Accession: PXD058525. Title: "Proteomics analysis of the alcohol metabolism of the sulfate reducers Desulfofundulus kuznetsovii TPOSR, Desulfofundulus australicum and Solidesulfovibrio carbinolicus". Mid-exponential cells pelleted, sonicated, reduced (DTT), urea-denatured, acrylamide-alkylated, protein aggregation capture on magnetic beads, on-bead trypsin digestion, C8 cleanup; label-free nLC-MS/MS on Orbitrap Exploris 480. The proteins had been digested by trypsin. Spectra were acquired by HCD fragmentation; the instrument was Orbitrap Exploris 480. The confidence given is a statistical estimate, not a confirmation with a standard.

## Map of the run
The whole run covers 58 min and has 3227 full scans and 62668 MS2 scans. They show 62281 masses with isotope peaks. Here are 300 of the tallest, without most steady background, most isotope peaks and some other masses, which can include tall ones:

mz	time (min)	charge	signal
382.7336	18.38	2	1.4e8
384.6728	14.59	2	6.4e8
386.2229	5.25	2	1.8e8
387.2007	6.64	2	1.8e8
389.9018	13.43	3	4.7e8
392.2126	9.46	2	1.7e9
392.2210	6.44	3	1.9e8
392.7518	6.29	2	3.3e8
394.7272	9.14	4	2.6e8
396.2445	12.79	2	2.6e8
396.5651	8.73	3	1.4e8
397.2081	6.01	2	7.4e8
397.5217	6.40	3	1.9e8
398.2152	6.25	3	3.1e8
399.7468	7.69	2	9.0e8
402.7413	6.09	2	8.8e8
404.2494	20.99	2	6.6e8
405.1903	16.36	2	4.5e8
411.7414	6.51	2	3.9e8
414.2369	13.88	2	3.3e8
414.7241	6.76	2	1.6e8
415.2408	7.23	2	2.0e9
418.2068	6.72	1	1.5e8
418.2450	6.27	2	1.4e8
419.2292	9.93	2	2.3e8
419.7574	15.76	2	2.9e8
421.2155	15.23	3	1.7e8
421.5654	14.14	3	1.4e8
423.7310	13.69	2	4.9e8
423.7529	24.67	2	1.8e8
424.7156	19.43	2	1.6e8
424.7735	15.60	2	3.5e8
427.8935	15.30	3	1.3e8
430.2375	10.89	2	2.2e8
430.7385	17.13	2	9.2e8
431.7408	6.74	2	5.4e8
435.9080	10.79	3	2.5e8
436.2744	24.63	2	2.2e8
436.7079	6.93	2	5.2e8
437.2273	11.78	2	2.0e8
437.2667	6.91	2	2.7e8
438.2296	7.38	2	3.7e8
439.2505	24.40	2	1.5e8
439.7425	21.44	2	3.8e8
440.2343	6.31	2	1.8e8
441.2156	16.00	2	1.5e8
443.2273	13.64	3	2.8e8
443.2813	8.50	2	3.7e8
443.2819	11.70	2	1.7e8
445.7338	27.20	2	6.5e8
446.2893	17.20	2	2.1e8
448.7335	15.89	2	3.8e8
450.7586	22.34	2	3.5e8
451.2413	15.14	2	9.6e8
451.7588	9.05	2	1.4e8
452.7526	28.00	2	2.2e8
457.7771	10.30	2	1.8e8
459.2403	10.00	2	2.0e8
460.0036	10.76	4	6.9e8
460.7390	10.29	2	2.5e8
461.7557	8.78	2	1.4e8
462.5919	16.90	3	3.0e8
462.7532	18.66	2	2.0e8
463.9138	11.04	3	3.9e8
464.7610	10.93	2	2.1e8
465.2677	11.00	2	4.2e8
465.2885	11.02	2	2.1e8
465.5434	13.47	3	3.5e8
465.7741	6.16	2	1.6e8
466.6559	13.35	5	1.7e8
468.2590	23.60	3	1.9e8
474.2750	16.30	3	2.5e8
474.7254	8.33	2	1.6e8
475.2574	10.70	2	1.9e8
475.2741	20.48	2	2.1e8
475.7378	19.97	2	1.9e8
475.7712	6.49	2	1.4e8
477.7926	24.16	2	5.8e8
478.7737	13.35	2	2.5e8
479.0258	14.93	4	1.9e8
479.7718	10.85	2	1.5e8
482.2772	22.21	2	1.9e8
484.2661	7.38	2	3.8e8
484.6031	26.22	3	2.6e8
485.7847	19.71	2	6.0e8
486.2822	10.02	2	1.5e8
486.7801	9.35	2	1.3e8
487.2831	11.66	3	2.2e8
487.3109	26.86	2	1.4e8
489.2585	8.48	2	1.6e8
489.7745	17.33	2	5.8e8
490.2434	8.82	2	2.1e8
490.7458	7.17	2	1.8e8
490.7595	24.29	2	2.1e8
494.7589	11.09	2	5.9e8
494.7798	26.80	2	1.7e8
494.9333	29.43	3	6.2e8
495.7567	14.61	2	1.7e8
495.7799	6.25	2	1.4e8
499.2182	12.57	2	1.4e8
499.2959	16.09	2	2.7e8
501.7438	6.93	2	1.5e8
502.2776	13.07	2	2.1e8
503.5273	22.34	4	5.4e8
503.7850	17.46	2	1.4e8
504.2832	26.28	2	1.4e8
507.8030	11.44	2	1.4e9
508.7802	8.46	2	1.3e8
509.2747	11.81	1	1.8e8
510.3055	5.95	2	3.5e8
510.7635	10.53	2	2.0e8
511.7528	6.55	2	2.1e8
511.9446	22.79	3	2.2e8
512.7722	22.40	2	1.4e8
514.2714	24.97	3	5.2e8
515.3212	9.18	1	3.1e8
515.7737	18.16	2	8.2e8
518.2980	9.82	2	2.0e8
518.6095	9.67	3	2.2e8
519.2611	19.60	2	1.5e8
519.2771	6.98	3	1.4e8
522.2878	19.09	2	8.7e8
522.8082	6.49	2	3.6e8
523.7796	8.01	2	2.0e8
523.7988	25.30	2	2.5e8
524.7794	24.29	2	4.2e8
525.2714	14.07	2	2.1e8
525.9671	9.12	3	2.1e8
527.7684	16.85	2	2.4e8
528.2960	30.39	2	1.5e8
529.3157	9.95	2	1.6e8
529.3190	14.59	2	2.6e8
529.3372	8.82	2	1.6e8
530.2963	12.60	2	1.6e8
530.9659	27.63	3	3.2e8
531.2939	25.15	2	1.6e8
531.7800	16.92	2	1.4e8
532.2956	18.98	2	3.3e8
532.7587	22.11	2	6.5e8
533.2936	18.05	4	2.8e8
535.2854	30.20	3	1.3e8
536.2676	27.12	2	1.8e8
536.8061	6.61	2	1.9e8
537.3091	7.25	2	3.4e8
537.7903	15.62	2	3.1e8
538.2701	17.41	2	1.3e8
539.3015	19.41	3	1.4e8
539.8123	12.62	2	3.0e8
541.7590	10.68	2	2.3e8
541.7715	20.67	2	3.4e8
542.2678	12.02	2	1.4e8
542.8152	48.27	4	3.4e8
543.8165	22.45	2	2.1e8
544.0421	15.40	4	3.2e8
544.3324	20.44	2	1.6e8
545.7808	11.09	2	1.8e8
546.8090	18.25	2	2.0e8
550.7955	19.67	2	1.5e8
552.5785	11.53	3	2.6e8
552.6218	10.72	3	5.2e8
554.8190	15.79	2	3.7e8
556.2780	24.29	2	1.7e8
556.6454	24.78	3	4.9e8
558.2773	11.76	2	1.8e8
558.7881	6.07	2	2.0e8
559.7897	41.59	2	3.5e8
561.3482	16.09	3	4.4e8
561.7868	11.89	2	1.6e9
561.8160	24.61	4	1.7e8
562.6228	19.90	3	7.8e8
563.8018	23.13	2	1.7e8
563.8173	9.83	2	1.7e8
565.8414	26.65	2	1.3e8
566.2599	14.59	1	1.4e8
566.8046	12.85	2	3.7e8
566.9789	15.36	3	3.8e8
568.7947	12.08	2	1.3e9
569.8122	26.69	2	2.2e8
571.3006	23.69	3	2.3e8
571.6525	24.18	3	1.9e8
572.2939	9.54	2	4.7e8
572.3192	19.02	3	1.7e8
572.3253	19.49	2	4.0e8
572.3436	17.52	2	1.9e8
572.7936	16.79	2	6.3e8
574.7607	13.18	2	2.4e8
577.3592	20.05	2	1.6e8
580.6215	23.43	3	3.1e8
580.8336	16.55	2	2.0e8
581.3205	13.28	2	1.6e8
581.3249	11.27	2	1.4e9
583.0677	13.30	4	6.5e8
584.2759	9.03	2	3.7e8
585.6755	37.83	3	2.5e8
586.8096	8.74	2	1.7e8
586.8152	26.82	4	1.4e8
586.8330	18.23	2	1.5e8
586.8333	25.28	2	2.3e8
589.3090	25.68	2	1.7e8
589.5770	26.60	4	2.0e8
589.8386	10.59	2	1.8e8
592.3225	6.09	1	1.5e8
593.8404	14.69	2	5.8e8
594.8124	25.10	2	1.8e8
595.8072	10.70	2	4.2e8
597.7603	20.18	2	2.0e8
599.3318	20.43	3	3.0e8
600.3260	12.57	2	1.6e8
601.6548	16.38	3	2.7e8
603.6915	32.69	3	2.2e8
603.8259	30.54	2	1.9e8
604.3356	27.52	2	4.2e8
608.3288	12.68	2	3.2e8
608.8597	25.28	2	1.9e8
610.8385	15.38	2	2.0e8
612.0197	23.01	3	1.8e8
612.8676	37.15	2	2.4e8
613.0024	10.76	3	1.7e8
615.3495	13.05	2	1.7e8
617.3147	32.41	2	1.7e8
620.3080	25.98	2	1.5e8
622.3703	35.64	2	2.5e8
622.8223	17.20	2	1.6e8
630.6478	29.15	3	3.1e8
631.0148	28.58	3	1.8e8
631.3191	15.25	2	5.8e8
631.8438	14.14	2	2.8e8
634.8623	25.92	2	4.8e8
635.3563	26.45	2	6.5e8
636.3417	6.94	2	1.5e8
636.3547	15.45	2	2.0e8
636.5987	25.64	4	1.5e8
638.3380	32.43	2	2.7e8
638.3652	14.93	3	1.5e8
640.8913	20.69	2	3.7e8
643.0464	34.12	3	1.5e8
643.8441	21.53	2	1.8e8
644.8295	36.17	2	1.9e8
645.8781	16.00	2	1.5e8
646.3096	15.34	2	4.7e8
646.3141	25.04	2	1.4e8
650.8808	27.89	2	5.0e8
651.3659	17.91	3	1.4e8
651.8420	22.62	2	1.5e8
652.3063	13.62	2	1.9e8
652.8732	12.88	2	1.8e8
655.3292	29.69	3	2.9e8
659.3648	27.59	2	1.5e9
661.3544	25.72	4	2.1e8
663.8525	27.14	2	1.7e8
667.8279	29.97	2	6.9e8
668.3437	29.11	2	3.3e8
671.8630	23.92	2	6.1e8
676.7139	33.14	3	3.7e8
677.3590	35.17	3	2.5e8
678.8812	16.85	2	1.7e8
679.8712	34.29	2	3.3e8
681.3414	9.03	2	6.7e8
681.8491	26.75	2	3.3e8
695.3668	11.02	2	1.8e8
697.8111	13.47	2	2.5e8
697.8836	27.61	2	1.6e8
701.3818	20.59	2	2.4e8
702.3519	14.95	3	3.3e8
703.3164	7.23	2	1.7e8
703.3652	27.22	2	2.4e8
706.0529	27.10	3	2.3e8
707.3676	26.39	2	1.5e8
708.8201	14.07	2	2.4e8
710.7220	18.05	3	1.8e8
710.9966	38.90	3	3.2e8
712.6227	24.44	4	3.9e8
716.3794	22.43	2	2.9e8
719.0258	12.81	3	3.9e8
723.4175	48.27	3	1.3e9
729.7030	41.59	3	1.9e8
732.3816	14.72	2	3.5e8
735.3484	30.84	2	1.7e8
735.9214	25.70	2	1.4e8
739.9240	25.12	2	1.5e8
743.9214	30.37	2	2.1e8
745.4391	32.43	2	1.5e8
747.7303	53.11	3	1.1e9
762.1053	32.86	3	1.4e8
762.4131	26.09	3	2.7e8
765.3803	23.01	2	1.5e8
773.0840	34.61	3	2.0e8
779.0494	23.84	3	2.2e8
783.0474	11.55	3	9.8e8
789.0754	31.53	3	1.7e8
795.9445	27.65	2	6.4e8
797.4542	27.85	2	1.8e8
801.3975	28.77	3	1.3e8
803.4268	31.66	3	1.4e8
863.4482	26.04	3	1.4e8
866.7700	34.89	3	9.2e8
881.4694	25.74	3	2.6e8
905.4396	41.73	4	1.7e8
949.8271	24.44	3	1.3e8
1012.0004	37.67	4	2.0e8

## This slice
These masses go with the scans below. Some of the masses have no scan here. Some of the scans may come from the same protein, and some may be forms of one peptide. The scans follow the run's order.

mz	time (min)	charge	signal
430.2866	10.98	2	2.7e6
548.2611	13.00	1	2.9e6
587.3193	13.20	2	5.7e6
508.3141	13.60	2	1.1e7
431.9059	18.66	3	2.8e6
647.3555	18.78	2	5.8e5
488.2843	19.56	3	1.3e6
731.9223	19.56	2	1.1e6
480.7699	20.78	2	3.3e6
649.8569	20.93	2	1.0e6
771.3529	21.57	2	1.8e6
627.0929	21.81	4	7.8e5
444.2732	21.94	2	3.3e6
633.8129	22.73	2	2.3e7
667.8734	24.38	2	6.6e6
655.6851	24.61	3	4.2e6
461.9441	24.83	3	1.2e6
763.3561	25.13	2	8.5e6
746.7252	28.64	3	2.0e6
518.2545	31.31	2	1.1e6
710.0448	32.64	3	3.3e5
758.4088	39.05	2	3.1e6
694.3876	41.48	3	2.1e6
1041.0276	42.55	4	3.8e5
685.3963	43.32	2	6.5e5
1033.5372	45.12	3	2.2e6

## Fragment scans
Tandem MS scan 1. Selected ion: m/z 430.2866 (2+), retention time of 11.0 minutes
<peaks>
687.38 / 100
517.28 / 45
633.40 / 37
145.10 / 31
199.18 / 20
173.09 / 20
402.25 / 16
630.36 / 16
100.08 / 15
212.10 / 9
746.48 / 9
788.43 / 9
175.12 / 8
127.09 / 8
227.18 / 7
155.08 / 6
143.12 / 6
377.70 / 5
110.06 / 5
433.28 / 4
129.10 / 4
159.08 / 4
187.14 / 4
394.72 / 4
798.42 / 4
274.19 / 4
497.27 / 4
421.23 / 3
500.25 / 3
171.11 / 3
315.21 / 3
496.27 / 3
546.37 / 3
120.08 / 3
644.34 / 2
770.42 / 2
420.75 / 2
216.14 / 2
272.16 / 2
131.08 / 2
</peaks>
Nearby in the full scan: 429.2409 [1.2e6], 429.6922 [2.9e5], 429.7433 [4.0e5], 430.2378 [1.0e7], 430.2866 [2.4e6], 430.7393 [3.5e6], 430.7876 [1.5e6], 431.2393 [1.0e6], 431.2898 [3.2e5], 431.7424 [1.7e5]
Marked peaks: [(129.10, "y1-H2O"), (199.18, "a2"), (227.18, "b2"), (433.28, "y4"), (546.37, "y5"), (633.40, "y6"), (746.48, "y7")]
Interpretation: LLSLASKK - almost certain, 99%
Protein: Cell division protein FtsZ (ftsZ, A0A4P6HLA6, Solidesulfovibrio carbinolicus)

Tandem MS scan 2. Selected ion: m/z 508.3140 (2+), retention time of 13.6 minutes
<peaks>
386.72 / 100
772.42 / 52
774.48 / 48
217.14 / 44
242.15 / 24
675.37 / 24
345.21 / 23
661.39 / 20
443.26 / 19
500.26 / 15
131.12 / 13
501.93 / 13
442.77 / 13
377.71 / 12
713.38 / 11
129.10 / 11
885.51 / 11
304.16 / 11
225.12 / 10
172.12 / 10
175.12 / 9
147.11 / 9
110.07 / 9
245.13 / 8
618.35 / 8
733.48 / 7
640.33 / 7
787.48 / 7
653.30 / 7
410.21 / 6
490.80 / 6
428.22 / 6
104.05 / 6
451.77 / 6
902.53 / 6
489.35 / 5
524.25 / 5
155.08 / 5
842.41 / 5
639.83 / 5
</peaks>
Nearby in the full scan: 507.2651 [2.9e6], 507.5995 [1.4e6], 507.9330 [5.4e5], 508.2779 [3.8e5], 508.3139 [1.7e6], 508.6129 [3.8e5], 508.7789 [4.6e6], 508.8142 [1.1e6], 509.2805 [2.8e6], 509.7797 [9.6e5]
Marked peaks: [(129.10, "y1-H2O"), (147.11, "y1"), (225.12, "b2-NH3"), (242.15, "b2"), (442.77, "y8-H2O 2+"), (443.26, "y8-NH3 2+"), (451.77, "y8 2+"), (489.35, "y4"), (661.39, "y6"), (774.48, "y7"), (885.51, "y8-NH3"), (902.53, "y8")]
Interpretation: IQLGDKLTK - almost certain, 99%
Protein: Cell division protein FtsZ (ftsZ, A0A4P6HLA6, Solidesulfovibrio carbinolicus)
Likely interfering peptide: MLPGSSVPTK (2+), giving b2 245.13, y3 345.21, y6 618.35, y7 675.37, y8 772.42

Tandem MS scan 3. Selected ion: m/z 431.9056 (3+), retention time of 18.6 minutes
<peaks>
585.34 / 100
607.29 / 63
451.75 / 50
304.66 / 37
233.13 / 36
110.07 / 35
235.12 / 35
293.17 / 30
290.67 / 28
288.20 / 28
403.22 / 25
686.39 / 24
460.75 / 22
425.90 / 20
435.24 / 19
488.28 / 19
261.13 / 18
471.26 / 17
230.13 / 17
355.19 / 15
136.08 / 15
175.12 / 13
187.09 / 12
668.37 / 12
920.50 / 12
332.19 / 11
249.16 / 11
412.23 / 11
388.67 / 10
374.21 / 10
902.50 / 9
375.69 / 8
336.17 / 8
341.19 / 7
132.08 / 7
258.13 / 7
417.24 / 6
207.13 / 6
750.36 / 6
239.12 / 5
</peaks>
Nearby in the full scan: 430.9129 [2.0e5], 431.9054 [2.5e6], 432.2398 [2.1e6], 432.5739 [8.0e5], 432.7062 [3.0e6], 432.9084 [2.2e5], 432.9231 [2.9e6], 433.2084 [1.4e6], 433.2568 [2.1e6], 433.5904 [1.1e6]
Marked peaks: [(110.07, "imm(H)"), (136.08, "imm(Y)"), (175.12, "y1"), (207.13, "PH-CO internal"), (233.13, "a2"), (235.12, "PH internal"), (239.12, "HT internal"), (261.13, "b2"), (288.20, "y2"), (293.17, "y5 2+"), (304.66, "b5 2+"), (336.17, "PHT internal"), (355.19, "b6 2+"), (374.21, "b3"), (403.22, "y7-H2O 2+"), (412.23, "y7 2+"), (425.90, "prec-H2O 3+"), (451.75, "y8-H2O 2+"), (460.75, "y8 2+"), (471.26, "b4"), (488.28, "y4"), (585.34, "y5"), (668.37, "y6-H2O"), (686.39, "y6"), (902.50, "y8-H2O"), (920.50, "y8")]
Interpretation: PYIPHTPAEIR - almost certain, 99%
Protein: Probable glycine dehydrogenase (decarboxylating) subunit 1 (gcvPA, A0A4P6HZL0, Solidesulfovibrio carbinolicus)

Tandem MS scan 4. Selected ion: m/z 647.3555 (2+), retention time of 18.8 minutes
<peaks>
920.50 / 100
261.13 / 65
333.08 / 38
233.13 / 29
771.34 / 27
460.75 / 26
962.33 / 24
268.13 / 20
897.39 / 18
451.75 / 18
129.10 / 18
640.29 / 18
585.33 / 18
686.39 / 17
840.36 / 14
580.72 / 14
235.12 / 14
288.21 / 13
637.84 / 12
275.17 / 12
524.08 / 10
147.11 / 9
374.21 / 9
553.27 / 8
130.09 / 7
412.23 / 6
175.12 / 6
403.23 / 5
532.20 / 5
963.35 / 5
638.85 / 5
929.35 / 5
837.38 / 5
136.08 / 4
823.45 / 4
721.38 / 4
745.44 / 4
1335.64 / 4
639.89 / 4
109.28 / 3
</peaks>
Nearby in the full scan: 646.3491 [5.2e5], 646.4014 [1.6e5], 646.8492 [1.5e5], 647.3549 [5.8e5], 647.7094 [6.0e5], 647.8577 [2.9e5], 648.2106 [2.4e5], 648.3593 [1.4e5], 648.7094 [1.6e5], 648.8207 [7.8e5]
Same neutral mass as scan 3, in a different charge state and at about the same time. The peaks in common include that scan's b2, b3, y1, y2, y6, y7 2+, y8 and y8 2+.
Marked peaks: [(136.08, "imm(Y)"), (175.12, "y1"), (233.13, "a2"), (235.12, "PH internal"), (261.13, "b2"), (288.21, "y2"), (374.21, "b3"), (412.23, "y7 2+"), (451.75, "y8-H2O 2+"), (460.75, "y8 2+"), (686.39, "y6"), (823.45, "y7"), (920.50, "y8")]
Interpretation: PYIPHTPAEIR - almost certain, 99%
Protein: Probable glycine dehydrogenase (decarboxylating) subunit 1 (gcvPA, A0A4P6HZL0, Solidesulfovibrio carbinolicus)

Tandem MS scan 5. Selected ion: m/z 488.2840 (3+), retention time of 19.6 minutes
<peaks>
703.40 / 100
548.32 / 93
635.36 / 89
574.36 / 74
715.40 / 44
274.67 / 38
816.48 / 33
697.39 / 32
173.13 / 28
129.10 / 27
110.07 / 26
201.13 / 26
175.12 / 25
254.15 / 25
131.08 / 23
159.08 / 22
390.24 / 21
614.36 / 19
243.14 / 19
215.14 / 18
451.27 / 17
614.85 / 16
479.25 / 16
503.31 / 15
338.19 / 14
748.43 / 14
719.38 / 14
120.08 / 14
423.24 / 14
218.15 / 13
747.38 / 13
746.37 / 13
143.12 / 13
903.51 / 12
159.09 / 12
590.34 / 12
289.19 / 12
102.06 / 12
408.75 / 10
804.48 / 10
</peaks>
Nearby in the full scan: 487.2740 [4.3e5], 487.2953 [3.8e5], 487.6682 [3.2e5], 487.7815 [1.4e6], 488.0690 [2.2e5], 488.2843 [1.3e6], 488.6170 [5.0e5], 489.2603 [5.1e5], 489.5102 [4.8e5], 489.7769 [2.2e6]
Marked peaks: [(102.06, "imm(E)"), (175.12, "y1"), (274.67, "y4 2+"), (338.19, "y2"), (451.27, "y3"), (548.32, "y4"), (614.36, "b6"), (635.36, "y5"), (697.39, "b7-H2O"), (715.40, "b7"), (748.43, "y6")]
Interpretation: KAVVSETISPIYR - almost certain, 99%
Protein: Probable glycine dehydrogenase (decarboxylating) subunit 1 (gcvPA, A0A4P6HZL0, Solidesulfovibrio carbinolicus)
Likely interfering peptide: ASLEALTAAK (2+), giving b2 159.08, y2 218.15, y3 289.19, y4 390.24, y6 574.36, y7 703.40, y8 816.48

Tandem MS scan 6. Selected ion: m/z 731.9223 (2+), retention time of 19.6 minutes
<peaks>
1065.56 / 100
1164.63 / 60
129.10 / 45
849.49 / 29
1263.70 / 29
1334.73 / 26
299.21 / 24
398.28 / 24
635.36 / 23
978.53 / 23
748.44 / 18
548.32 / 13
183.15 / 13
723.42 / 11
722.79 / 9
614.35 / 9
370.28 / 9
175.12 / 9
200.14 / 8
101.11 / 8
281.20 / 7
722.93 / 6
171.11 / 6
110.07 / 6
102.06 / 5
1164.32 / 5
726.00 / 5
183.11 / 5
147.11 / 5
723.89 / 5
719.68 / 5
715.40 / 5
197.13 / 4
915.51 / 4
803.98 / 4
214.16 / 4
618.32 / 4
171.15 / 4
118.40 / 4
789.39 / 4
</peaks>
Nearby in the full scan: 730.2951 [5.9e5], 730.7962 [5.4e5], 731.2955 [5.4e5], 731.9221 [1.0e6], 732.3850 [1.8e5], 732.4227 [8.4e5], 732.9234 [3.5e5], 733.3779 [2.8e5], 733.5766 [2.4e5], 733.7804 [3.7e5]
The same neutral mass as scan 5, at another charge and at about the same time. The peaks in common include scan 5's b6, b7, y1, y4, y5 and y6.
Marked peaks: [(101.11, "a1"), (102.06, "imm(E)"), (171.11, "AV internal"), (175.12, "y1"), (183.11, "b2-NH3"), (200.14, "b2"), (281.20, "b3-H2O"), (299.21, "b3"), (370.28, "a4"), (398.28, "b4"), (548.32, "y4"), (614.35, "b6"), (618.32, "y5-NH3"), (635.36, "y5"), (715.40, "b7"), (723.42, "prec-NH3 2+"), (748.44, "y6"), (849.49, "y7"), (915.51, "b9"), (978.53, "y8"), (1065.56, "y9"), (1164.63, "y10"), (1263.70, "y11"), (1334.73, "y12")]
Interpretation: KAVVSETISPIYR - almost certain, 99%
Protein: Probable glycine dehydrogenase (decarboxylating) subunit 1 (gcvPA, A0A4P6HZL0, Solidesulfovibrio carbinolicus)

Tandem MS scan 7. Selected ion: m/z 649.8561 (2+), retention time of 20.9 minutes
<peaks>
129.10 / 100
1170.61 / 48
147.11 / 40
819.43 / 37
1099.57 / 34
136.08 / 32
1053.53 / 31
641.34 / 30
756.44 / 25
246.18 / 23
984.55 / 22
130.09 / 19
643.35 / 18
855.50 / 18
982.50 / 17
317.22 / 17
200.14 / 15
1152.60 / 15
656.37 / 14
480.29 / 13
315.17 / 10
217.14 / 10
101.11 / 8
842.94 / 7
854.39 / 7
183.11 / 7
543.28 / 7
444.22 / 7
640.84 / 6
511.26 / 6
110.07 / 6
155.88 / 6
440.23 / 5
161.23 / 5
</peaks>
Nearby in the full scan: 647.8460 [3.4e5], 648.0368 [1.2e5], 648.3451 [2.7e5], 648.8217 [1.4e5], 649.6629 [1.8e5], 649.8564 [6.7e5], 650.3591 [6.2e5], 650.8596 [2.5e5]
Marked peaks: [(101.11, "a1"), (129.10, "y1-H2O"), (130.09, "y1-NH3"), (136.08, "imm(Y)"), (147.11, "y1"), (183.11, "b2-NH3"), (200.14, "b2"), (246.18, "y2"), (315.17, "b3"), (317.22, "y3"), (480.29, "y4"), (511.26, "LYYA internal"), (543.28, "b5"), (641.34, "prec-NH3 2+"), (643.35, "y5"), (656.37, "b6"), (756.44, "y6"), (819.43, "b7"), (855.50, "y7"), (982.50, "b8"), (984.55, "y8"), (1053.53, "b9"), (1099.57, "y9"), (1152.60, "b10"), (1170.61, "y10")]
Interpretation: KADEVLYYAVK - almost certain, 99%
Protein: Cell division protein FtsZ (ftsZ, A0A4P6HLA6, Solidesulfovibrio carbinolicus)

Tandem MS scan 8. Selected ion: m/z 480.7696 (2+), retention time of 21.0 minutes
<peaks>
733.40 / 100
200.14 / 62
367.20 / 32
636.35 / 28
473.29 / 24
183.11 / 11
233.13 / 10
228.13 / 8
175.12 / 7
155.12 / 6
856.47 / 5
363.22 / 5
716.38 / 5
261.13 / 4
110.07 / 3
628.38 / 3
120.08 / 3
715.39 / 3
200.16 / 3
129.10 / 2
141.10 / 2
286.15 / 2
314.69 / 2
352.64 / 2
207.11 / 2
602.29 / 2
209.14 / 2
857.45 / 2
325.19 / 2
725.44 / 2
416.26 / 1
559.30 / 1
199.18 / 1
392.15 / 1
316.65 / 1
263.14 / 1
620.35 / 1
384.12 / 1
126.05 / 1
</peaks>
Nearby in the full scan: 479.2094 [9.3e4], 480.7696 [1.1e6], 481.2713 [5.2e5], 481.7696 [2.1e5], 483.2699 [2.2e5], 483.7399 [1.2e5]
Marked peaks: [(175.12, "y1"), (200.14, "a2"), (228.13, "b2"), (233.13, "PY-CO internal"), (261.13, "PY internal"), (286.15, "y2-NH3"), (325.19, "b3"), (367.20, "y6 2+"), (416.26, "y3"), (473.29, "y4"), (636.35, "y5"), (716.38, "y6-NH3"), (733.40, "y6")]
Interpretation: NLPYGLQR - almost certain, 99%
Protein: ABC transporter ATP-binding protein (C3Y92_19650, A0A4V0YRC6, Solidesulfovibrio carbinolicus)

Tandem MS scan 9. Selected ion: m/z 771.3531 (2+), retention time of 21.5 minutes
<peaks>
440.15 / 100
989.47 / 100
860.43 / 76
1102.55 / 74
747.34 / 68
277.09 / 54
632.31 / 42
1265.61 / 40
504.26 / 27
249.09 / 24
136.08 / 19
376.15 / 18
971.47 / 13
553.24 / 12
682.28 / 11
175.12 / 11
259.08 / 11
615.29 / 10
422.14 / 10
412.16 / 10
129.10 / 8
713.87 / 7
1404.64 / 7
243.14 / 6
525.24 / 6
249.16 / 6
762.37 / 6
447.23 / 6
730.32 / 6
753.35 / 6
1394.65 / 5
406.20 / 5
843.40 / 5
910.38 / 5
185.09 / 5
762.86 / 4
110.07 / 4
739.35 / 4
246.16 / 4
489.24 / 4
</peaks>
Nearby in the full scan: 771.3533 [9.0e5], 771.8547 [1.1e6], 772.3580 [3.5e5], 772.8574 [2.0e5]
Marked peaks: [(136.08, "imm(Y)"), (175.12, "y1"), (243.14, "LE internal"), (246.16, "y2"), (249.09, "a2"), (259.08, "b2-H2O"), (277.09, "b2"), (376.15, "b3-CH4SO"), (406.20, "EYL internal"), (412.16, "a3"), (422.14, "b3-H2O"), (440.15, "b3"), (447.23, "y4"), (489.24, "b4-CH4SO"), (504.26, "y5"), (525.24, "a4"), (553.24, "b4"), (615.29, "y6-NH3"), (632.31, "y6"), (682.28, "b5"), (730.32, "y7-NH3"), (747.34, "y7"), (843.40, "y8-NH3"), (860.43, "y8"), (910.38, "b7"), (971.47, "y9-H2O"), (989.47, "y9"), (1102.55, "y10"), (1265.61, "y11")]
Interpretation: M(ox)EYLELDQGSNAR - almost certain, 99%
Protein: Cell division protein FtsZ (ftsZ, A0A4P6HLA6, Solidesulfovibrio carbinolicus)

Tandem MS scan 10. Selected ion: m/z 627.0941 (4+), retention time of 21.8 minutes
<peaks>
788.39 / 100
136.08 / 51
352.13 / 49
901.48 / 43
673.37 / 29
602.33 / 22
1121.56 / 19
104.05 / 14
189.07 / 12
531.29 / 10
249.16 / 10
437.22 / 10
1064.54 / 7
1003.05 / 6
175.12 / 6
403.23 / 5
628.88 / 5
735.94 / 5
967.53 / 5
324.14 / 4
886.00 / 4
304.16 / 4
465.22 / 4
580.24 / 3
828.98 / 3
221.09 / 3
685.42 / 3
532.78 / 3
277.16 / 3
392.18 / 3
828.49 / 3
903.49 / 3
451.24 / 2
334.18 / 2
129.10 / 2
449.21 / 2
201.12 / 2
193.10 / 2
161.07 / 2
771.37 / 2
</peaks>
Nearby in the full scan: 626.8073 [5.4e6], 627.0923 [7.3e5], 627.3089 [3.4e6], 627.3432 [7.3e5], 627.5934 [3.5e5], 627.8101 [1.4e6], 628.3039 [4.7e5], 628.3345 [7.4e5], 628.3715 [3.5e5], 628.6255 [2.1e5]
Marked peaks: [(136.08, "imm(Y)"), (175.12, "y1"), (201.12, "b2"), (628.88, "y11 2+"), (685.42, "y12 2+"), (735.94, "y13 2+"), (828.49, "y15 2+"), (828.98, "y15 2+ isotope"), (886.00, "y16 2+"), (967.53, "y17 2+"), (1003.05, "y18 2+")]
Interpretation: ISGGSVAYDGQTISGLRPHHILAR - highly likely, 90%
Protein: ABC transporter ATP-binding protein (C3Y92_19650, A0A4V0YRC6, Solidesulfovibrio carbinolicus)
Likely interfering peptide: MGYIDAAQVER (2+), giving b2 189.07, y2 304.16, b3 352.13, y3 403.23, b4 465.22, y4 531.29, b5 580.24, y5 602.33, y6 673.37, y7 788.39, y8 901.48, y9 1064.54, y10 1121.56

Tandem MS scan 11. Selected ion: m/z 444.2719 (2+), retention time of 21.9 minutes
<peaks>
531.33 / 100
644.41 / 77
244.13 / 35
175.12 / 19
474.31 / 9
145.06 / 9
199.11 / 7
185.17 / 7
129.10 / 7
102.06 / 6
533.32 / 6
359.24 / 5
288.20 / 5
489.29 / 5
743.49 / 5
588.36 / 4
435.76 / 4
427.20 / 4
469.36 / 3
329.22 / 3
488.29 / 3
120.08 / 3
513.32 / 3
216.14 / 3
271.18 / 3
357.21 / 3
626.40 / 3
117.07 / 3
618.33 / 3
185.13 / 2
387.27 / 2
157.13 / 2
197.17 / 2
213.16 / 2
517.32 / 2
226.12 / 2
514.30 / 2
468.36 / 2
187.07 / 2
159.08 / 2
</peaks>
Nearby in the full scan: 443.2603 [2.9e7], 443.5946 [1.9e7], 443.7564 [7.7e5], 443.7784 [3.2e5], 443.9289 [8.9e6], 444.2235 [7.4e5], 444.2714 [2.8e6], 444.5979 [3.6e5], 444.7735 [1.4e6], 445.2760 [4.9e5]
Marked peaks: [(117.07, "a2"), (145.06, "b2"), (175.12, "y1"), (185.17, "VI-CO internal"), (213.16, "VI internal"), (216.14, "a3"), (226.12, "b3-H2O"), (244.13, "b3"), (271.18, "y2-NH3"), (288.20, "y2"), (329.22, "a4"), (357.21, "b4"), (387.27, "y3"), (435.76, "prec-NH3 2+"), (474.31, "y4"), (513.32, "y5-H2O"), (514.30, "y5-NH3"), (531.33, "y5"), (626.40, "y6-H2O"), (644.41, "y6")]
Interpretation: SGVIGSVLR - almost certain, 99%
Protein: ABC transporter ATP-binding protein (C3Y92_19650, A0A4V0YRC6, Solidesulfovibrio carbinolicus)

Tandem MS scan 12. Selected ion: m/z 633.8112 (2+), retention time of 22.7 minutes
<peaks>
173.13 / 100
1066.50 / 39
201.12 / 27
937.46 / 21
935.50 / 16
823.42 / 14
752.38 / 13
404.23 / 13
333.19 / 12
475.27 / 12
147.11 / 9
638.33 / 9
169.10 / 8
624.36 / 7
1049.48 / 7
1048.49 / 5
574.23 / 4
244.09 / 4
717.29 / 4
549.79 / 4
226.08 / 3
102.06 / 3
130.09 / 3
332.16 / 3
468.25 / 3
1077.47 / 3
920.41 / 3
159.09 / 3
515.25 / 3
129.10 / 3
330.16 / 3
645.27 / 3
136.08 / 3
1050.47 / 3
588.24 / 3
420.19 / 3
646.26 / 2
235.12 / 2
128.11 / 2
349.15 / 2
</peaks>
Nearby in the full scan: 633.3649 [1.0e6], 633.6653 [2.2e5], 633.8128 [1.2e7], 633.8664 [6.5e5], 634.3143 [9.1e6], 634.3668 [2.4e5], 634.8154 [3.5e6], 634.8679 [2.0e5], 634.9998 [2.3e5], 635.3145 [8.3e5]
Marked peaks: [(102.06, "imm(E)"), (129.10, "y1-H2O"), (130.09, "y1-NH3"), (136.08, "imm(Y)"), (147.11, "y1"), (159.09, "imm(W)"), (173.13, "a2"), (201.12, "b2"), (226.08, "EN-H2O internal"), (244.09, "EN internal"), (333.19, "y2"), (349.15, "ANY internal"), (404.23, "y3"), (420.19, "ANYA internal"), (475.27, "y4"), (515.25, "b5"), (638.33, "y5"), (752.38, "y6"), (823.42, "y7"), (937.46, "y8"), (1048.49, "y9-H2O"), (1049.48, "y9-NH3"), (1066.50, "y9")]
Interpretation: SIENANYAAWK - almost certain, 99%
Protein: Probable glycine dehydrogenase (decarboxylating) subunit 1 (gcvPA, A0A4P6HZL0, Solidesulfovibrio carbinolicus)

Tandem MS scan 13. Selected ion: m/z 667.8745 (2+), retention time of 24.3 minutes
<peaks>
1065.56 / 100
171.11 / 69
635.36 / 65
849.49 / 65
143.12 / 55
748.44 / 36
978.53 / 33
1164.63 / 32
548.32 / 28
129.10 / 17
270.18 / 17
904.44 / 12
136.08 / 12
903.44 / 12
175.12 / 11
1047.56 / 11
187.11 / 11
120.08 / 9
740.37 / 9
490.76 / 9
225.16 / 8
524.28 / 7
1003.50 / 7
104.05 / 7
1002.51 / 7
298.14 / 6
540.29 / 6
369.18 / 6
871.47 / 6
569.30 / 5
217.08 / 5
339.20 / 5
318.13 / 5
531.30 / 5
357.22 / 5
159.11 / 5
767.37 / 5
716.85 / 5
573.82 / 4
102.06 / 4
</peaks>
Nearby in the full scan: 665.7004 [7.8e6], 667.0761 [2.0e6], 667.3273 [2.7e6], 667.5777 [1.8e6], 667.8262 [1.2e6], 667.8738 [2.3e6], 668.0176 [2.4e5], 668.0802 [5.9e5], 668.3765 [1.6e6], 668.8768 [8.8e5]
Relative to scan 6, this peptide measures about 128.10 Da lighter. The peaks in common include that scan's y1, y4, y5, y6, y7, y8, y9 and y10. Shifted by that mass: that scan's b3 to 171.11 (b2 here), b4 to 270.18 (b3 here).
Marked peaks: [(102.06, "imm(E)"), (136.08, "imm(Y)"), (143.12, "a2"), (159.11, "VS-CO internal"), (171.11, "b2"), (175.12, "y1"), (187.11, "VS internal"), (217.08, "SE internal"), (270.18, "b3"), (318.13, "SET internal"), (339.20, "b4-H2O"), (357.22, "b4"), (524.28, "y9-H2O 2+"), (531.30, "y4-NH3"), (548.32, "y4"), (569.30, "b6-H2O"), (573.82, "y10-H2O 2+"), (635.36, "y5"), (748.44, "y6"), (849.49, "y7"), (978.53, "y8"), (1047.56, "y9-H2O"), (1065.56, "y9"), (1164.63, "y10")]
Interpretation: AVVSETISPIYR - almost certain, 99%
Protein: Probable glycine dehydrogenase (decarboxylating) subunit 1 (gcvPA, A0A4P6HZL0, Solidesulfovibrio carbinolicus)
Likely interfering peptide: GIEKRGDEEVGFNTMVYAEHEVR (4+), giving y4 540.29, y6 740.37, y7 903.44, y8 1002.51

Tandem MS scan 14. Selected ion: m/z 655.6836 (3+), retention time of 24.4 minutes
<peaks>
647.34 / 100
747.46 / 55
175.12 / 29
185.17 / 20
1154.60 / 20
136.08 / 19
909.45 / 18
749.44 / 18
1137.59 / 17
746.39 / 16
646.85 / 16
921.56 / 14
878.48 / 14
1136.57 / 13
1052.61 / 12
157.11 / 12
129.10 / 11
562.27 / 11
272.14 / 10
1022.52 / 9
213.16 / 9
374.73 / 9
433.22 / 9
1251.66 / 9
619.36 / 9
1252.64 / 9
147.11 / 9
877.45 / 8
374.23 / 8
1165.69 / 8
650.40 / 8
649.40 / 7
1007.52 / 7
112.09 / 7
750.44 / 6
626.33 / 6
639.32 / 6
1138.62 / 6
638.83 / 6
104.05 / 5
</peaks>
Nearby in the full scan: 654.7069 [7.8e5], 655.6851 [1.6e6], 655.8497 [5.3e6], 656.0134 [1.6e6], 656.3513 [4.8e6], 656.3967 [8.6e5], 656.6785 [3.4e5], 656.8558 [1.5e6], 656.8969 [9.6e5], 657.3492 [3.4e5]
Marked peaks: [(112.09, "imm(R-NH3)"), (129.10, "y1-H2O"), (136.08, "imm(Y)"), (147.11, "y1"), (185.17, "a2"), (213.16, "b2"), (374.23, "y6 2+"), (650.40, "y5"), (747.46, "y6")]
Interpretation: VLNSQGNDYNIPAYLRK - highly likely, 90%
Protein: Cell division protein FtsZ (ftsZ, A0A4P6HLA6, Solidesulfovibrio carbinolicus)
Likely interfering peptide: RFEELAYLNR (2+), giving y1 175.12, b3 433.22, b4 562.27, b6 746.39, y7 878.48, b7 909.45, y8 1007.52, b9 1136.57, y9 1154.60

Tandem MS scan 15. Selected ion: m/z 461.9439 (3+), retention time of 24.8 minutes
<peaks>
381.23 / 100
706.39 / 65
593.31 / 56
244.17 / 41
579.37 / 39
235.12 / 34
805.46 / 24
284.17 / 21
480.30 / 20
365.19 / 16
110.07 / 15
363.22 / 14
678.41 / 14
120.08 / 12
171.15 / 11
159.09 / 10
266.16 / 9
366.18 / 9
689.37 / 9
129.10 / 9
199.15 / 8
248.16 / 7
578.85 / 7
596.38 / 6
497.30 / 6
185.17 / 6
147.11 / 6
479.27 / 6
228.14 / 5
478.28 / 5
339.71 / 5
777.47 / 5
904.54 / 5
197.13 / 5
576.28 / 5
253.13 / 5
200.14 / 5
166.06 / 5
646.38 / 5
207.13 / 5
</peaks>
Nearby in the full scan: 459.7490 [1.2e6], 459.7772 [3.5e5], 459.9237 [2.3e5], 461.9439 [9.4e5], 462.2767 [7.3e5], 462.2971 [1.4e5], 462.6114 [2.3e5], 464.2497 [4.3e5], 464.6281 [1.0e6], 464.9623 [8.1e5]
Marked peaks: [(110.07, "imm(H)"), (129.10, "y1-H2O"), (147.11, "y1"), (171.15, "VV-CO internal"), (197.13, "VP internal"), (199.15, "VV internal"), (200.14, "a2"), (207.13, "PH-CO internal"), (228.14, "b2"), (235.12, "PH internal"), (266.16, "y2-H2O"), (284.17, "y2"), (363.22, "y3-H2O"), (365.19, "b3"), (366.18, "HLD internal"), (381.23, "y3"), (478.28, "b4"), (479.27, "LHLD internal"), (480.30, "y4"), (576.28, "b5-NH3"), (578.85, "y10 2+"), (579.37, "y5"), (593.31, "b5"), (689.37, "b6-NH3"), (706.39, "b6"), (805.46, "b7")]
Interpretation: NLHLDLVVVPHK - almost certain, 99%
Protein: Probable glycine dehydrogenase (decarboxylating) subunit 1 (gcvPA, A0A4P6HZL0, Solidesulfovibrio carbinolicus)

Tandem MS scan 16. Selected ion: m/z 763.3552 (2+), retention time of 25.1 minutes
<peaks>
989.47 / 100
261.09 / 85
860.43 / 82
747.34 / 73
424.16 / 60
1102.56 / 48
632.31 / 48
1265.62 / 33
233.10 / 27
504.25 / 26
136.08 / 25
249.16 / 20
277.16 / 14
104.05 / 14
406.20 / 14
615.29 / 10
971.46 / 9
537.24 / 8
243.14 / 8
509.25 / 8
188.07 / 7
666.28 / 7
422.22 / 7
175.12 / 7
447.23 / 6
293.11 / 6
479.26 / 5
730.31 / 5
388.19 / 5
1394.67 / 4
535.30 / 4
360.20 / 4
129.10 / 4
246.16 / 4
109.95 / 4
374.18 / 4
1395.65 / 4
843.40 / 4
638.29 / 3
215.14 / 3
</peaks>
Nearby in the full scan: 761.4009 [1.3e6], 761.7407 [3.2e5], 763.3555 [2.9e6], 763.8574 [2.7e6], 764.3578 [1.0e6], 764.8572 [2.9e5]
Against scan 9, the neutral mass is about 16.00 Da lighter. The peaks in common include that scan's y4, y5, y6, y7, y8, y9, y10 and y11. Shifted by that mass: that scan's b2 to 261.09, b3 to 424.16, b4 to 537.24, b5 to 666.28.
Marked peaks: [(104.05, "imm(M)"), (136.08, "imm(Y)"), (175.12, "y1"), (215.14, "LE-CO internal"), (233.10, "a2"), (243.14, "LE internal"), (246.16, "y2"), (249.16, "YL-CO internal"), (261.09, "b2"), (277.16, "YL internal"), (293.11, "EY internal"), (360.20, "y3"), (374.18, "y7 2+"), (388.19, "EYL-H2O internal"), (406.20, "EYL internal"), (424.16, "b3"), (447.23, "y4"), (504.25, "y5"), (509.25, "a4"), (537.24, "b4"), (615.29, "y6-NH3"), (632.31, "y6"), (638.29, "a5"), (666.28, "b5"), (730.31, "y7-NH3"), (747.34, "y7"), (843.40, "y8-NH3"), (860.43, "y8"), (971.46, "y9-H2O"), (989.47, "y9"), (1102.56, "y10"), (1265.62, "y11"), (1394.67, "y12")]
Interpretation: MEYLELDQGSNAR - almost certain, 99%
Protein: Cell division protein FtsZ (ftsZ, A0A4P6HLA6, Solidesulfovibrio carbinolicus)

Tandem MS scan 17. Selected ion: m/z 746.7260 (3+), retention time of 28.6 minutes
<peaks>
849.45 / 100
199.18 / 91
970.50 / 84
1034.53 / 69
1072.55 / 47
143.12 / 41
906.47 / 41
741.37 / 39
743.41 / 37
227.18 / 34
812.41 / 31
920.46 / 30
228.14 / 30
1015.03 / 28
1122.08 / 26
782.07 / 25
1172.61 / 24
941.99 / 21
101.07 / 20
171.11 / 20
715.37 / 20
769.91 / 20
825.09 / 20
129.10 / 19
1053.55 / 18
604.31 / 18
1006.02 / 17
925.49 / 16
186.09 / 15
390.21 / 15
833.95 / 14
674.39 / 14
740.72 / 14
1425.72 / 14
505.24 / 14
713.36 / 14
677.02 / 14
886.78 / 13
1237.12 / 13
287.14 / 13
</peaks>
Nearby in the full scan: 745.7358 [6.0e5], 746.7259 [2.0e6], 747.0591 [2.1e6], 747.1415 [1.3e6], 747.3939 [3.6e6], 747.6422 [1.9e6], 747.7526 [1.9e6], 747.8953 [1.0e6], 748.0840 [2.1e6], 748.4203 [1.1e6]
Marked peaks: [(143.12, "a2"), (171.11, "b2"), (186.09, "AN internal"), (228.14, "b3"), (674.39, "y6"), (740.72, "prec-H2O 3+"), (743.41, "y14 2+"), (849.45, "y16 2+"), (906.47, "y17 2+"), (941.99, "y18 2+"), (970.50, "y19 2+"), (1006.02, "y20 2+"), (1034.53, "y21 2+")]
Interpretation: GLGAGANPDVGRDAALESIDAIR - highly likely, 90%
Protein: Cell division protein FtsZ (ftsZ, A0A4P6HLA6, Solidesulfovibrio carbinolicus)

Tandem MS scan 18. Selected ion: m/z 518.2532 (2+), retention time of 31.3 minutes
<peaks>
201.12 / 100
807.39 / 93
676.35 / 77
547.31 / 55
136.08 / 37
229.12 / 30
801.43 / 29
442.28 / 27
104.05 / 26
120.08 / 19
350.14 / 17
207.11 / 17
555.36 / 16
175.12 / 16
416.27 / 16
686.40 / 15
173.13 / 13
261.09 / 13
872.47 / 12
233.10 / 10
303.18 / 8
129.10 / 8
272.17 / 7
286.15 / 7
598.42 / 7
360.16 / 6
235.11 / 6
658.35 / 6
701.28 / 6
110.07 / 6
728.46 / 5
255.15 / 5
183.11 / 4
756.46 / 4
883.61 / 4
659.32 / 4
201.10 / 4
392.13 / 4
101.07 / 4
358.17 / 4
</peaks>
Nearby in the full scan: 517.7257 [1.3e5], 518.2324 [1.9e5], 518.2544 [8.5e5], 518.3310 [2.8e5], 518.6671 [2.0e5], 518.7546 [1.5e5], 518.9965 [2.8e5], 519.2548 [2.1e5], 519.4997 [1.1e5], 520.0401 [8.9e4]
Marked peaks: [(101.07, "imm(Q)"), (104.05, "imm(M)"), (175.12, "y1"), (201.12, "a2"), (229.12, "b2"), (233.10, "ME-CO internal"), (261.09, "ME internal"), (286.15, "y2-NH3"), (303.18, "y2"), (360.16, "b3"), (392.13, "MEM internal"), (416.27, "y3"), (547.31, "y4"), (658.35, "y5-H2O"), (659.32, "y5-NH3"), (676.35, "y5"), (807.39, "y6")]
Interpretation: DLMEMIQR - almost certain, 99%
Protein: ABC transporter ATP-binding protein (C3Y92_19650, A0A4V0YRC6, Solidesulfovibrio carbinolicus)

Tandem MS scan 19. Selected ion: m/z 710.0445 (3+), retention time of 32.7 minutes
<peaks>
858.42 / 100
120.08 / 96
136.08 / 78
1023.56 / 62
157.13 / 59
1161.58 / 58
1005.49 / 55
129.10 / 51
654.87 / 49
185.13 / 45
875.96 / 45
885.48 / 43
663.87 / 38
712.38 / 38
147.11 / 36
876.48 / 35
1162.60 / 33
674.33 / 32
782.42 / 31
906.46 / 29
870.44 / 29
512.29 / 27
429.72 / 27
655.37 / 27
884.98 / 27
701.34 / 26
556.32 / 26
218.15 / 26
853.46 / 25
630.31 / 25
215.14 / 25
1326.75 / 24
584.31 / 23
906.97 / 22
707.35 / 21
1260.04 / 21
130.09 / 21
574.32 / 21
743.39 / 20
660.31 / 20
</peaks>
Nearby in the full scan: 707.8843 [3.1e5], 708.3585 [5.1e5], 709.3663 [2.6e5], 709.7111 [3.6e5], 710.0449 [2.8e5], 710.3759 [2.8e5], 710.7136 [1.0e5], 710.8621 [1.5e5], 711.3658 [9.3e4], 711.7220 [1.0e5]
Marked peaks: [(120.08, "imm(F)"), (129.10, "y1-H2O"), (130.09, "y1-NH3"), (147.11, "y1"), (157.13, "AL-CO internal"), (185.13, "AL internal"), (218.15, "y2"), (429.72, "b8 2+"), (512.29, "y11 2+"), (556.32, "y6-H2O"), (574.32, "y6"), (630.31, "b6"), (743.39, "b7"), (782.42, "y8"), (853.46, "y9"), (858.42, "b8"), (870.44, "b17 2+"), (1005.49, "b9"), (1023.56, "y11"), (1161.58, "b11")]
Interpretation: ERAMAALDFVGLAAHADAVAK with an M+1 precursor - almost certain, 99%
Protein: ABC transporter ATP-binding protein (C3Y92_19650, A0A4V0YRC6, Solidesulfovibrio carbinolicus)

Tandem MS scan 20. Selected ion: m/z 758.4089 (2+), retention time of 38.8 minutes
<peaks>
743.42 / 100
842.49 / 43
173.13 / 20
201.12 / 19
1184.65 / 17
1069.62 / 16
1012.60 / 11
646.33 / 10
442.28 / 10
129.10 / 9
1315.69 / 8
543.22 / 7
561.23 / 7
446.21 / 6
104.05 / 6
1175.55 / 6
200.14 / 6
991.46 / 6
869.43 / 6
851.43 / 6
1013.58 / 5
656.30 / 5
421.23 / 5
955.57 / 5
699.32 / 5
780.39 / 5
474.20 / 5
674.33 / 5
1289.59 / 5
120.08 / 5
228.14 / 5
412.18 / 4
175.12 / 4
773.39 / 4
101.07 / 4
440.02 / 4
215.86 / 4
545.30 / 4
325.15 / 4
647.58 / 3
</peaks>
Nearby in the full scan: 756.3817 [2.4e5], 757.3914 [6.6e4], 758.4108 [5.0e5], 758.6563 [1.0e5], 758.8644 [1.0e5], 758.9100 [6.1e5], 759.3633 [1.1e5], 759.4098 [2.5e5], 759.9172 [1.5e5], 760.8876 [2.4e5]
Marked peaks: [(104.05, "imm(M)"), (120.08, "imm(F)"), (173.13, "a2"), (175.12, "y1"), (201.12, "b2"), (228.14, "GGI internal"), (442.28, "y4"), (543.22, "b6-H2O"), (561.23, "b6"), (656.30, "b7-H2O"), (674.33, "b7"), (743.42, "y7"), (773.39, "b8"), (842.49, "y8"), (955.57, "y9"), (1012.60, "y10"), (1069.62, "y11"), (1184.65, "y12"), (1315.69, "y13")]
Interpretation: SLMDGGIVPGFPLGR - almost certain, 99%
Protein: Probable glycine dehydrogenase (decarboxylating) subunit 1 (gcvPA, A0A4P6HZL0, Solidesulfovibrio carbinolicus)

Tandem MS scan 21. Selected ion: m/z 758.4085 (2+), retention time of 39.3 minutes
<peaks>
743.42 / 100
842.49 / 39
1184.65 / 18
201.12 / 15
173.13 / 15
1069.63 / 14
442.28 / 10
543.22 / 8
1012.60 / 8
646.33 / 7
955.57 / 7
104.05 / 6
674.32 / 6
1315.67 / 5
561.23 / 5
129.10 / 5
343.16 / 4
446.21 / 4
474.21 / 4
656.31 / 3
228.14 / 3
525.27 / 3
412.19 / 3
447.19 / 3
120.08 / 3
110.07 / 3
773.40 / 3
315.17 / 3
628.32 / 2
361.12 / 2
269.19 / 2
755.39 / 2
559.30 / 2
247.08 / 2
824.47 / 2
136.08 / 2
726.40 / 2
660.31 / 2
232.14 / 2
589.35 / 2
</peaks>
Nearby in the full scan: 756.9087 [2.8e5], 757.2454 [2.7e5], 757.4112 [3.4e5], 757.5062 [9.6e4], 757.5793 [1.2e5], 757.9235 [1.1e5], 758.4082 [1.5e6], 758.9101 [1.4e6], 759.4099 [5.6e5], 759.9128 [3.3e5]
Same precursor as scan 20. Shared peaks include that scan's y4, y7, y8, y9, y10, y11, y12 and y13.
Marked peaks: [(104.05, "imm(M)"), (120.08, "imm(F)"), (173.13, "a2"), (201.12, "b2"), (228.14, "GGI internal"), (232.14, "y2"), (247.08, "MD internal"), (343.16, "DGGI internal"), (361.12, "MDGG internal"), (442.28, "y4"), (447.19, "b4"), (543.22, "b6-H2O"), (561.23, "b6"), (589.35, "y5"), (646.33, "a7"), (656.31, "b7-H2O"), (674.32, "b7"), (726.40, "y7-NH3"), (743.42, "y7"), (755.39, "b8-H2O"), (773.40, "b8"), (842.49, "y8"), (955.57, "y9"), (1012.60, "y10"), (1069.63, "y11"), (1184.65, "y12"), (1315.67, "y13")]
Interpretation: SLMDGGIVPGFPLGR - almost certain, 99%
Protein: Probable glycine dehydrogenase (decarboxylating) subunit 1 (gcvPA, A0A4P6HZL0, Solidesulfovibrio carbinolicus)

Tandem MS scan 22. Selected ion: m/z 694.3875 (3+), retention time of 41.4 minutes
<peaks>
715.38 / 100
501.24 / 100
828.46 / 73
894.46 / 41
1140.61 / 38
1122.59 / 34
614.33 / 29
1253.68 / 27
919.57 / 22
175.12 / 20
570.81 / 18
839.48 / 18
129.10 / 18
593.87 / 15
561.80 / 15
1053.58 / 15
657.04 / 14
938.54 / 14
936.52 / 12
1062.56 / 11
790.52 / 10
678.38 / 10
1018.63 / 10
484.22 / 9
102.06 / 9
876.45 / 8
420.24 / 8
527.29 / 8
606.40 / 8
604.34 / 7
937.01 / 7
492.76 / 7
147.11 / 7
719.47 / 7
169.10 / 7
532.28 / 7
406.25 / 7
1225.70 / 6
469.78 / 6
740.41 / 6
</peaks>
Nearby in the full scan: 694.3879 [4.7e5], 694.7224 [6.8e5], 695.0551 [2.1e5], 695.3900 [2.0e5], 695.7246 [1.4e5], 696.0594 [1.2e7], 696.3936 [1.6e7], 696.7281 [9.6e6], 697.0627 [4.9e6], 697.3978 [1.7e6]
Marked peaks: [(129.10, "a2"), (175.12, "y1"), (420.24, "b8 2+"), (469.78, "b9 2+"), (484.22, "y4-NH3"), (501.24, "y4"), (527.29, "b10 2+"), (561.80, "b11-H2O 2+"), (570.81, "b11 2+"), (614.33, "y5"), (715.38, "y6"), (740.41, "b7"), (828.46, "y7"), (839.48, "b8"), (938.54, "b9"), (1053.58, "b10"), (1122.59, "b11-H2O"), (1140.61, "b11"), (1225.70, "a12"), (1253.68, "b12")]
Interpretation: GVQALRDVVDSIITIPNDR - almost certain, 99%
Protein: Cell division protein FtsZ (ftsZ, A0A4P6HLA6, Solidesulfovibrio carbinolicus)

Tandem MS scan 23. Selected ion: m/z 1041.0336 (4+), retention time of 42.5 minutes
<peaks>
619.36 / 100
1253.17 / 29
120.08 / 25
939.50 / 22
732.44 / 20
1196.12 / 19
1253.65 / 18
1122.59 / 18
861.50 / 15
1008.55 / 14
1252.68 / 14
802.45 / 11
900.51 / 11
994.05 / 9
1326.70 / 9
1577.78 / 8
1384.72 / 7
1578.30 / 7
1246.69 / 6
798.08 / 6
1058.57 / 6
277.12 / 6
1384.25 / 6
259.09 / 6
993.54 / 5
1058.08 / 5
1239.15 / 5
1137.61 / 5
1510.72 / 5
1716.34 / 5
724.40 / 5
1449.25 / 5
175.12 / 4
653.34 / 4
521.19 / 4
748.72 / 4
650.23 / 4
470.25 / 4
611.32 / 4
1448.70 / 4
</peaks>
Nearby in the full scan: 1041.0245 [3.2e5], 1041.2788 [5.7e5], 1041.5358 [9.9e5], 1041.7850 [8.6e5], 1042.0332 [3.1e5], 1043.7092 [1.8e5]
Marked peaks: [(120.08, "imm(F)"), (175.12, "y1"), (259.09, "EE internal"), (277.12, "EF internal"), (470.25, "b10 2+"), (521.19, "FDEE internal"), (611.32, "b7"), (619.36, "y5"), (724.40, "b8"), (732.44, "y6"), (748.72, "b22 3+"), (802.45, "b16 2+"), (861.50, "y7"), (900.51, "b18 2+"), (939.50, "b10"), (993.54, "b20 2+"), (1008.55, "y8"), (1058.08, "b21 2+"), (1122.59, "b22 2+"), (1137.61, "y9"), (1196.12, "b23 2+"), (1246.69, "b13"), (1252.68, "b24 2+"), (1510.72, "y12")]
Interpretation: KGGPEAALSQPPIKTQPVGEEEFIFDEEEFEIPSFIR - highly likely, 90%
Protein: Cell division protein FtsZ (ftsZ, A0A4P6HLA6, Solidesulfovibrio carbinolicus)

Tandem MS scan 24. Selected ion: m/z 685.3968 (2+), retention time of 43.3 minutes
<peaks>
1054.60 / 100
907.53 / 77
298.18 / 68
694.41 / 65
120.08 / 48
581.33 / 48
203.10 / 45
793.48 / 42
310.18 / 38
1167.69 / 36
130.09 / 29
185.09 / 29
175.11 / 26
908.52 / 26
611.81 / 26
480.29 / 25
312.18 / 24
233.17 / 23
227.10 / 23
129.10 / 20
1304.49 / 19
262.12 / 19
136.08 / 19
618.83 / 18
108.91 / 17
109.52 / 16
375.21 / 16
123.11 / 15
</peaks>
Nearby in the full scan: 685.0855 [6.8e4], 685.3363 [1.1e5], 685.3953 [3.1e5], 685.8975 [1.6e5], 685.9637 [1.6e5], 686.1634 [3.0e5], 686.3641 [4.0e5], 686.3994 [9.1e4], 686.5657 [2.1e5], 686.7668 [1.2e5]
Marked peaks: [(120.08, "imm(F)"), (129.10, "y1-H2O"), (130.09, "y1-NH3"), (136.08, "imm(Y)"), (175.11, "a2"), (185.09, "b2-H2O"), (203.10, "b2"), (262.12, "FN internal"), (298.18, "b3-H2O"), (310.18, "y2"), (480.29, "y4"), (581.33, "y5"), (694.41, "y6"), (793.48, "y7"), (907.53, "y8"), (1054.60, "y9"), (1167.69, "y10")]
Interpretation: TTIFNVITGIYK - almost certain, 99%
Protein: ABC transporter ATP-binding protein (C3Y92_19650, A0A4V0YRC6, Solidesulfovibrio carbinolicus)

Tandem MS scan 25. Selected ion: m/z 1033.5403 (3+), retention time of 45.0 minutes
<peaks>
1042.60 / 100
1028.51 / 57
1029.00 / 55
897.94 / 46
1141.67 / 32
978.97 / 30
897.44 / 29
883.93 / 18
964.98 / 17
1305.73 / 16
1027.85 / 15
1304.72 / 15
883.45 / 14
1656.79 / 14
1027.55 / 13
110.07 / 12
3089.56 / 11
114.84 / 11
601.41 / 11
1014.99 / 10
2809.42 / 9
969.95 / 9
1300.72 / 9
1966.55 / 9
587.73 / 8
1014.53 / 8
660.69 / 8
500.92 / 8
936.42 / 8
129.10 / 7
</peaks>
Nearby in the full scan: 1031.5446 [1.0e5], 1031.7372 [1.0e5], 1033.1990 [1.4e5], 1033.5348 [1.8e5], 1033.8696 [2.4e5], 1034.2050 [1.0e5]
Marked peaks: [(110.07, "imm(H)"), (601.41, "y5"), (897.44, "b16 2+"), (897.94, "b16 2+ isotope"), (978.97, "b17 2+"), (1028.51, "b18 2+"), (1042.60, "y10"), (1141.67, "y11"), (1304.72, "y12"), (1305.73, "y12 isotope"), (2809.42, "y26-H2O")]
Interpretation: NRIDLTSFLGGGFYDHYVPAASDLLLSR with an M+1 precursor - about even, 60%
Protein: Probable glycine dehydrogenase (decarboxylating) subunit 1 (gcvPA, A0A4P6HZL0, Solidesulfovibrio carbinolicus), if the peptide is right

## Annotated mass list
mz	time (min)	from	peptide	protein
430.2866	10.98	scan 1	LLSLASKK	ftsZ
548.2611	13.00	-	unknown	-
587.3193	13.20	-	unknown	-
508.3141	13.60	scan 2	IQLGDKLTK	ftsZ
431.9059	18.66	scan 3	PYIPHTPAEIR	gcvPA
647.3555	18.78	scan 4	PYIPHTPAEIR	gcvPA
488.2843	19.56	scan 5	KAVVSETISPIYR	gcvPA
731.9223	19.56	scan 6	KAVVSETISPIYR	gcvPA
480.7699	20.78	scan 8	NLPYGLQR	ABC transporter ATP-binding protein (A0A4V0YRC6)
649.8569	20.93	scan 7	KADEVLYYAVK	ftsZ
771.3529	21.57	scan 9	M(ox)EYLELDQGSNAR	ftsZ
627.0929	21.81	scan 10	ISGGSVAYDGQTISGLRPHHILAR	ABC transporter ATP-binding protein (A0A4V0YRC6)
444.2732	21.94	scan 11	SGVIGSVLR	ABC transporter ATP-binding protein (A0A4V0YRC6)
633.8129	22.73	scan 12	SIENANYAAWK	gcvPA
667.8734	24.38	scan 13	AVVSETISPIYR	gcvPA
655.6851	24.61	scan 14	VLNSQGNDYNIPAYLRK	ftsZ
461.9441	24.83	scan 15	NLHLDLVVVPHK	gcvPA
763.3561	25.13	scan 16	MEYLELDQGSNAR	ftsZ
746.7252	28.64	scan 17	GLGAGANPDVGRDAALESIDAIR	ftsZ
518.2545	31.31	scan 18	DLMEMIQR	ABC transporter ATP-binding protein (A0A4V0YRC6)
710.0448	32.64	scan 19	ERAMAALDFVGLAAHADAVAK with an M+1 precursor	ABC transporter ATP-binding protein (A0A4V0YRC6)
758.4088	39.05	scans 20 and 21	SLMDGGIVPGFPLGR	gcvPA
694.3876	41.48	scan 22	GVQALRDVVDSIITIPNDR	ftsZ
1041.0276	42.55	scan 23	KGGPEAALSQPPIKTQPVGEEEFIFDEEEFEIPSFIR	ftsZ
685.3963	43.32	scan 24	TTIFNVITGIYK	ABC transporter ATP-binding protein (A0A4V0YRC6)
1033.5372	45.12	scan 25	NRIDLTSFLGGGFYDHYVPAASDLLLSR with an M+1 precursor (uncertain)	gcvPA, if the peptide is right

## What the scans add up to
- Scans 1, 2, 7, 9, 14, 16, 17, 22 and 23: 8 peptides of Cell division protein FtsZ (ftsZ, A0A4P6HLA6, Solidesulfovibrio carbinolicus). These scans cover residues 1-13, 59-90, 150-176, 185-195, 377-393 and 397-433 of its 437 residues.
- Scans 3, 4, 5, 6, 12, 13, 15, 20 and 21: 6 peptides of Probable glycine dehydrogenase (decarboxylating) subunit 1 (gcvPA, A0A4P6HZL0, Solidesulfovibrio carbinolicus). These scans cover residues 2-12, 152-164, 173-184, 353-363 and 396-410 of its 443 residues. Scan 25 may belong here too.
- Scans 8, 10, 11, 18, 19 and 24: 6 peptides of ABC transporter ATP-binding protein (C3Y92_19650, A0A4V0YRC6, Solidesulfovibrio carbinolicus). These scans cover residues 43-78, 109-117, 130-158 and 189-196 of its 254 residues.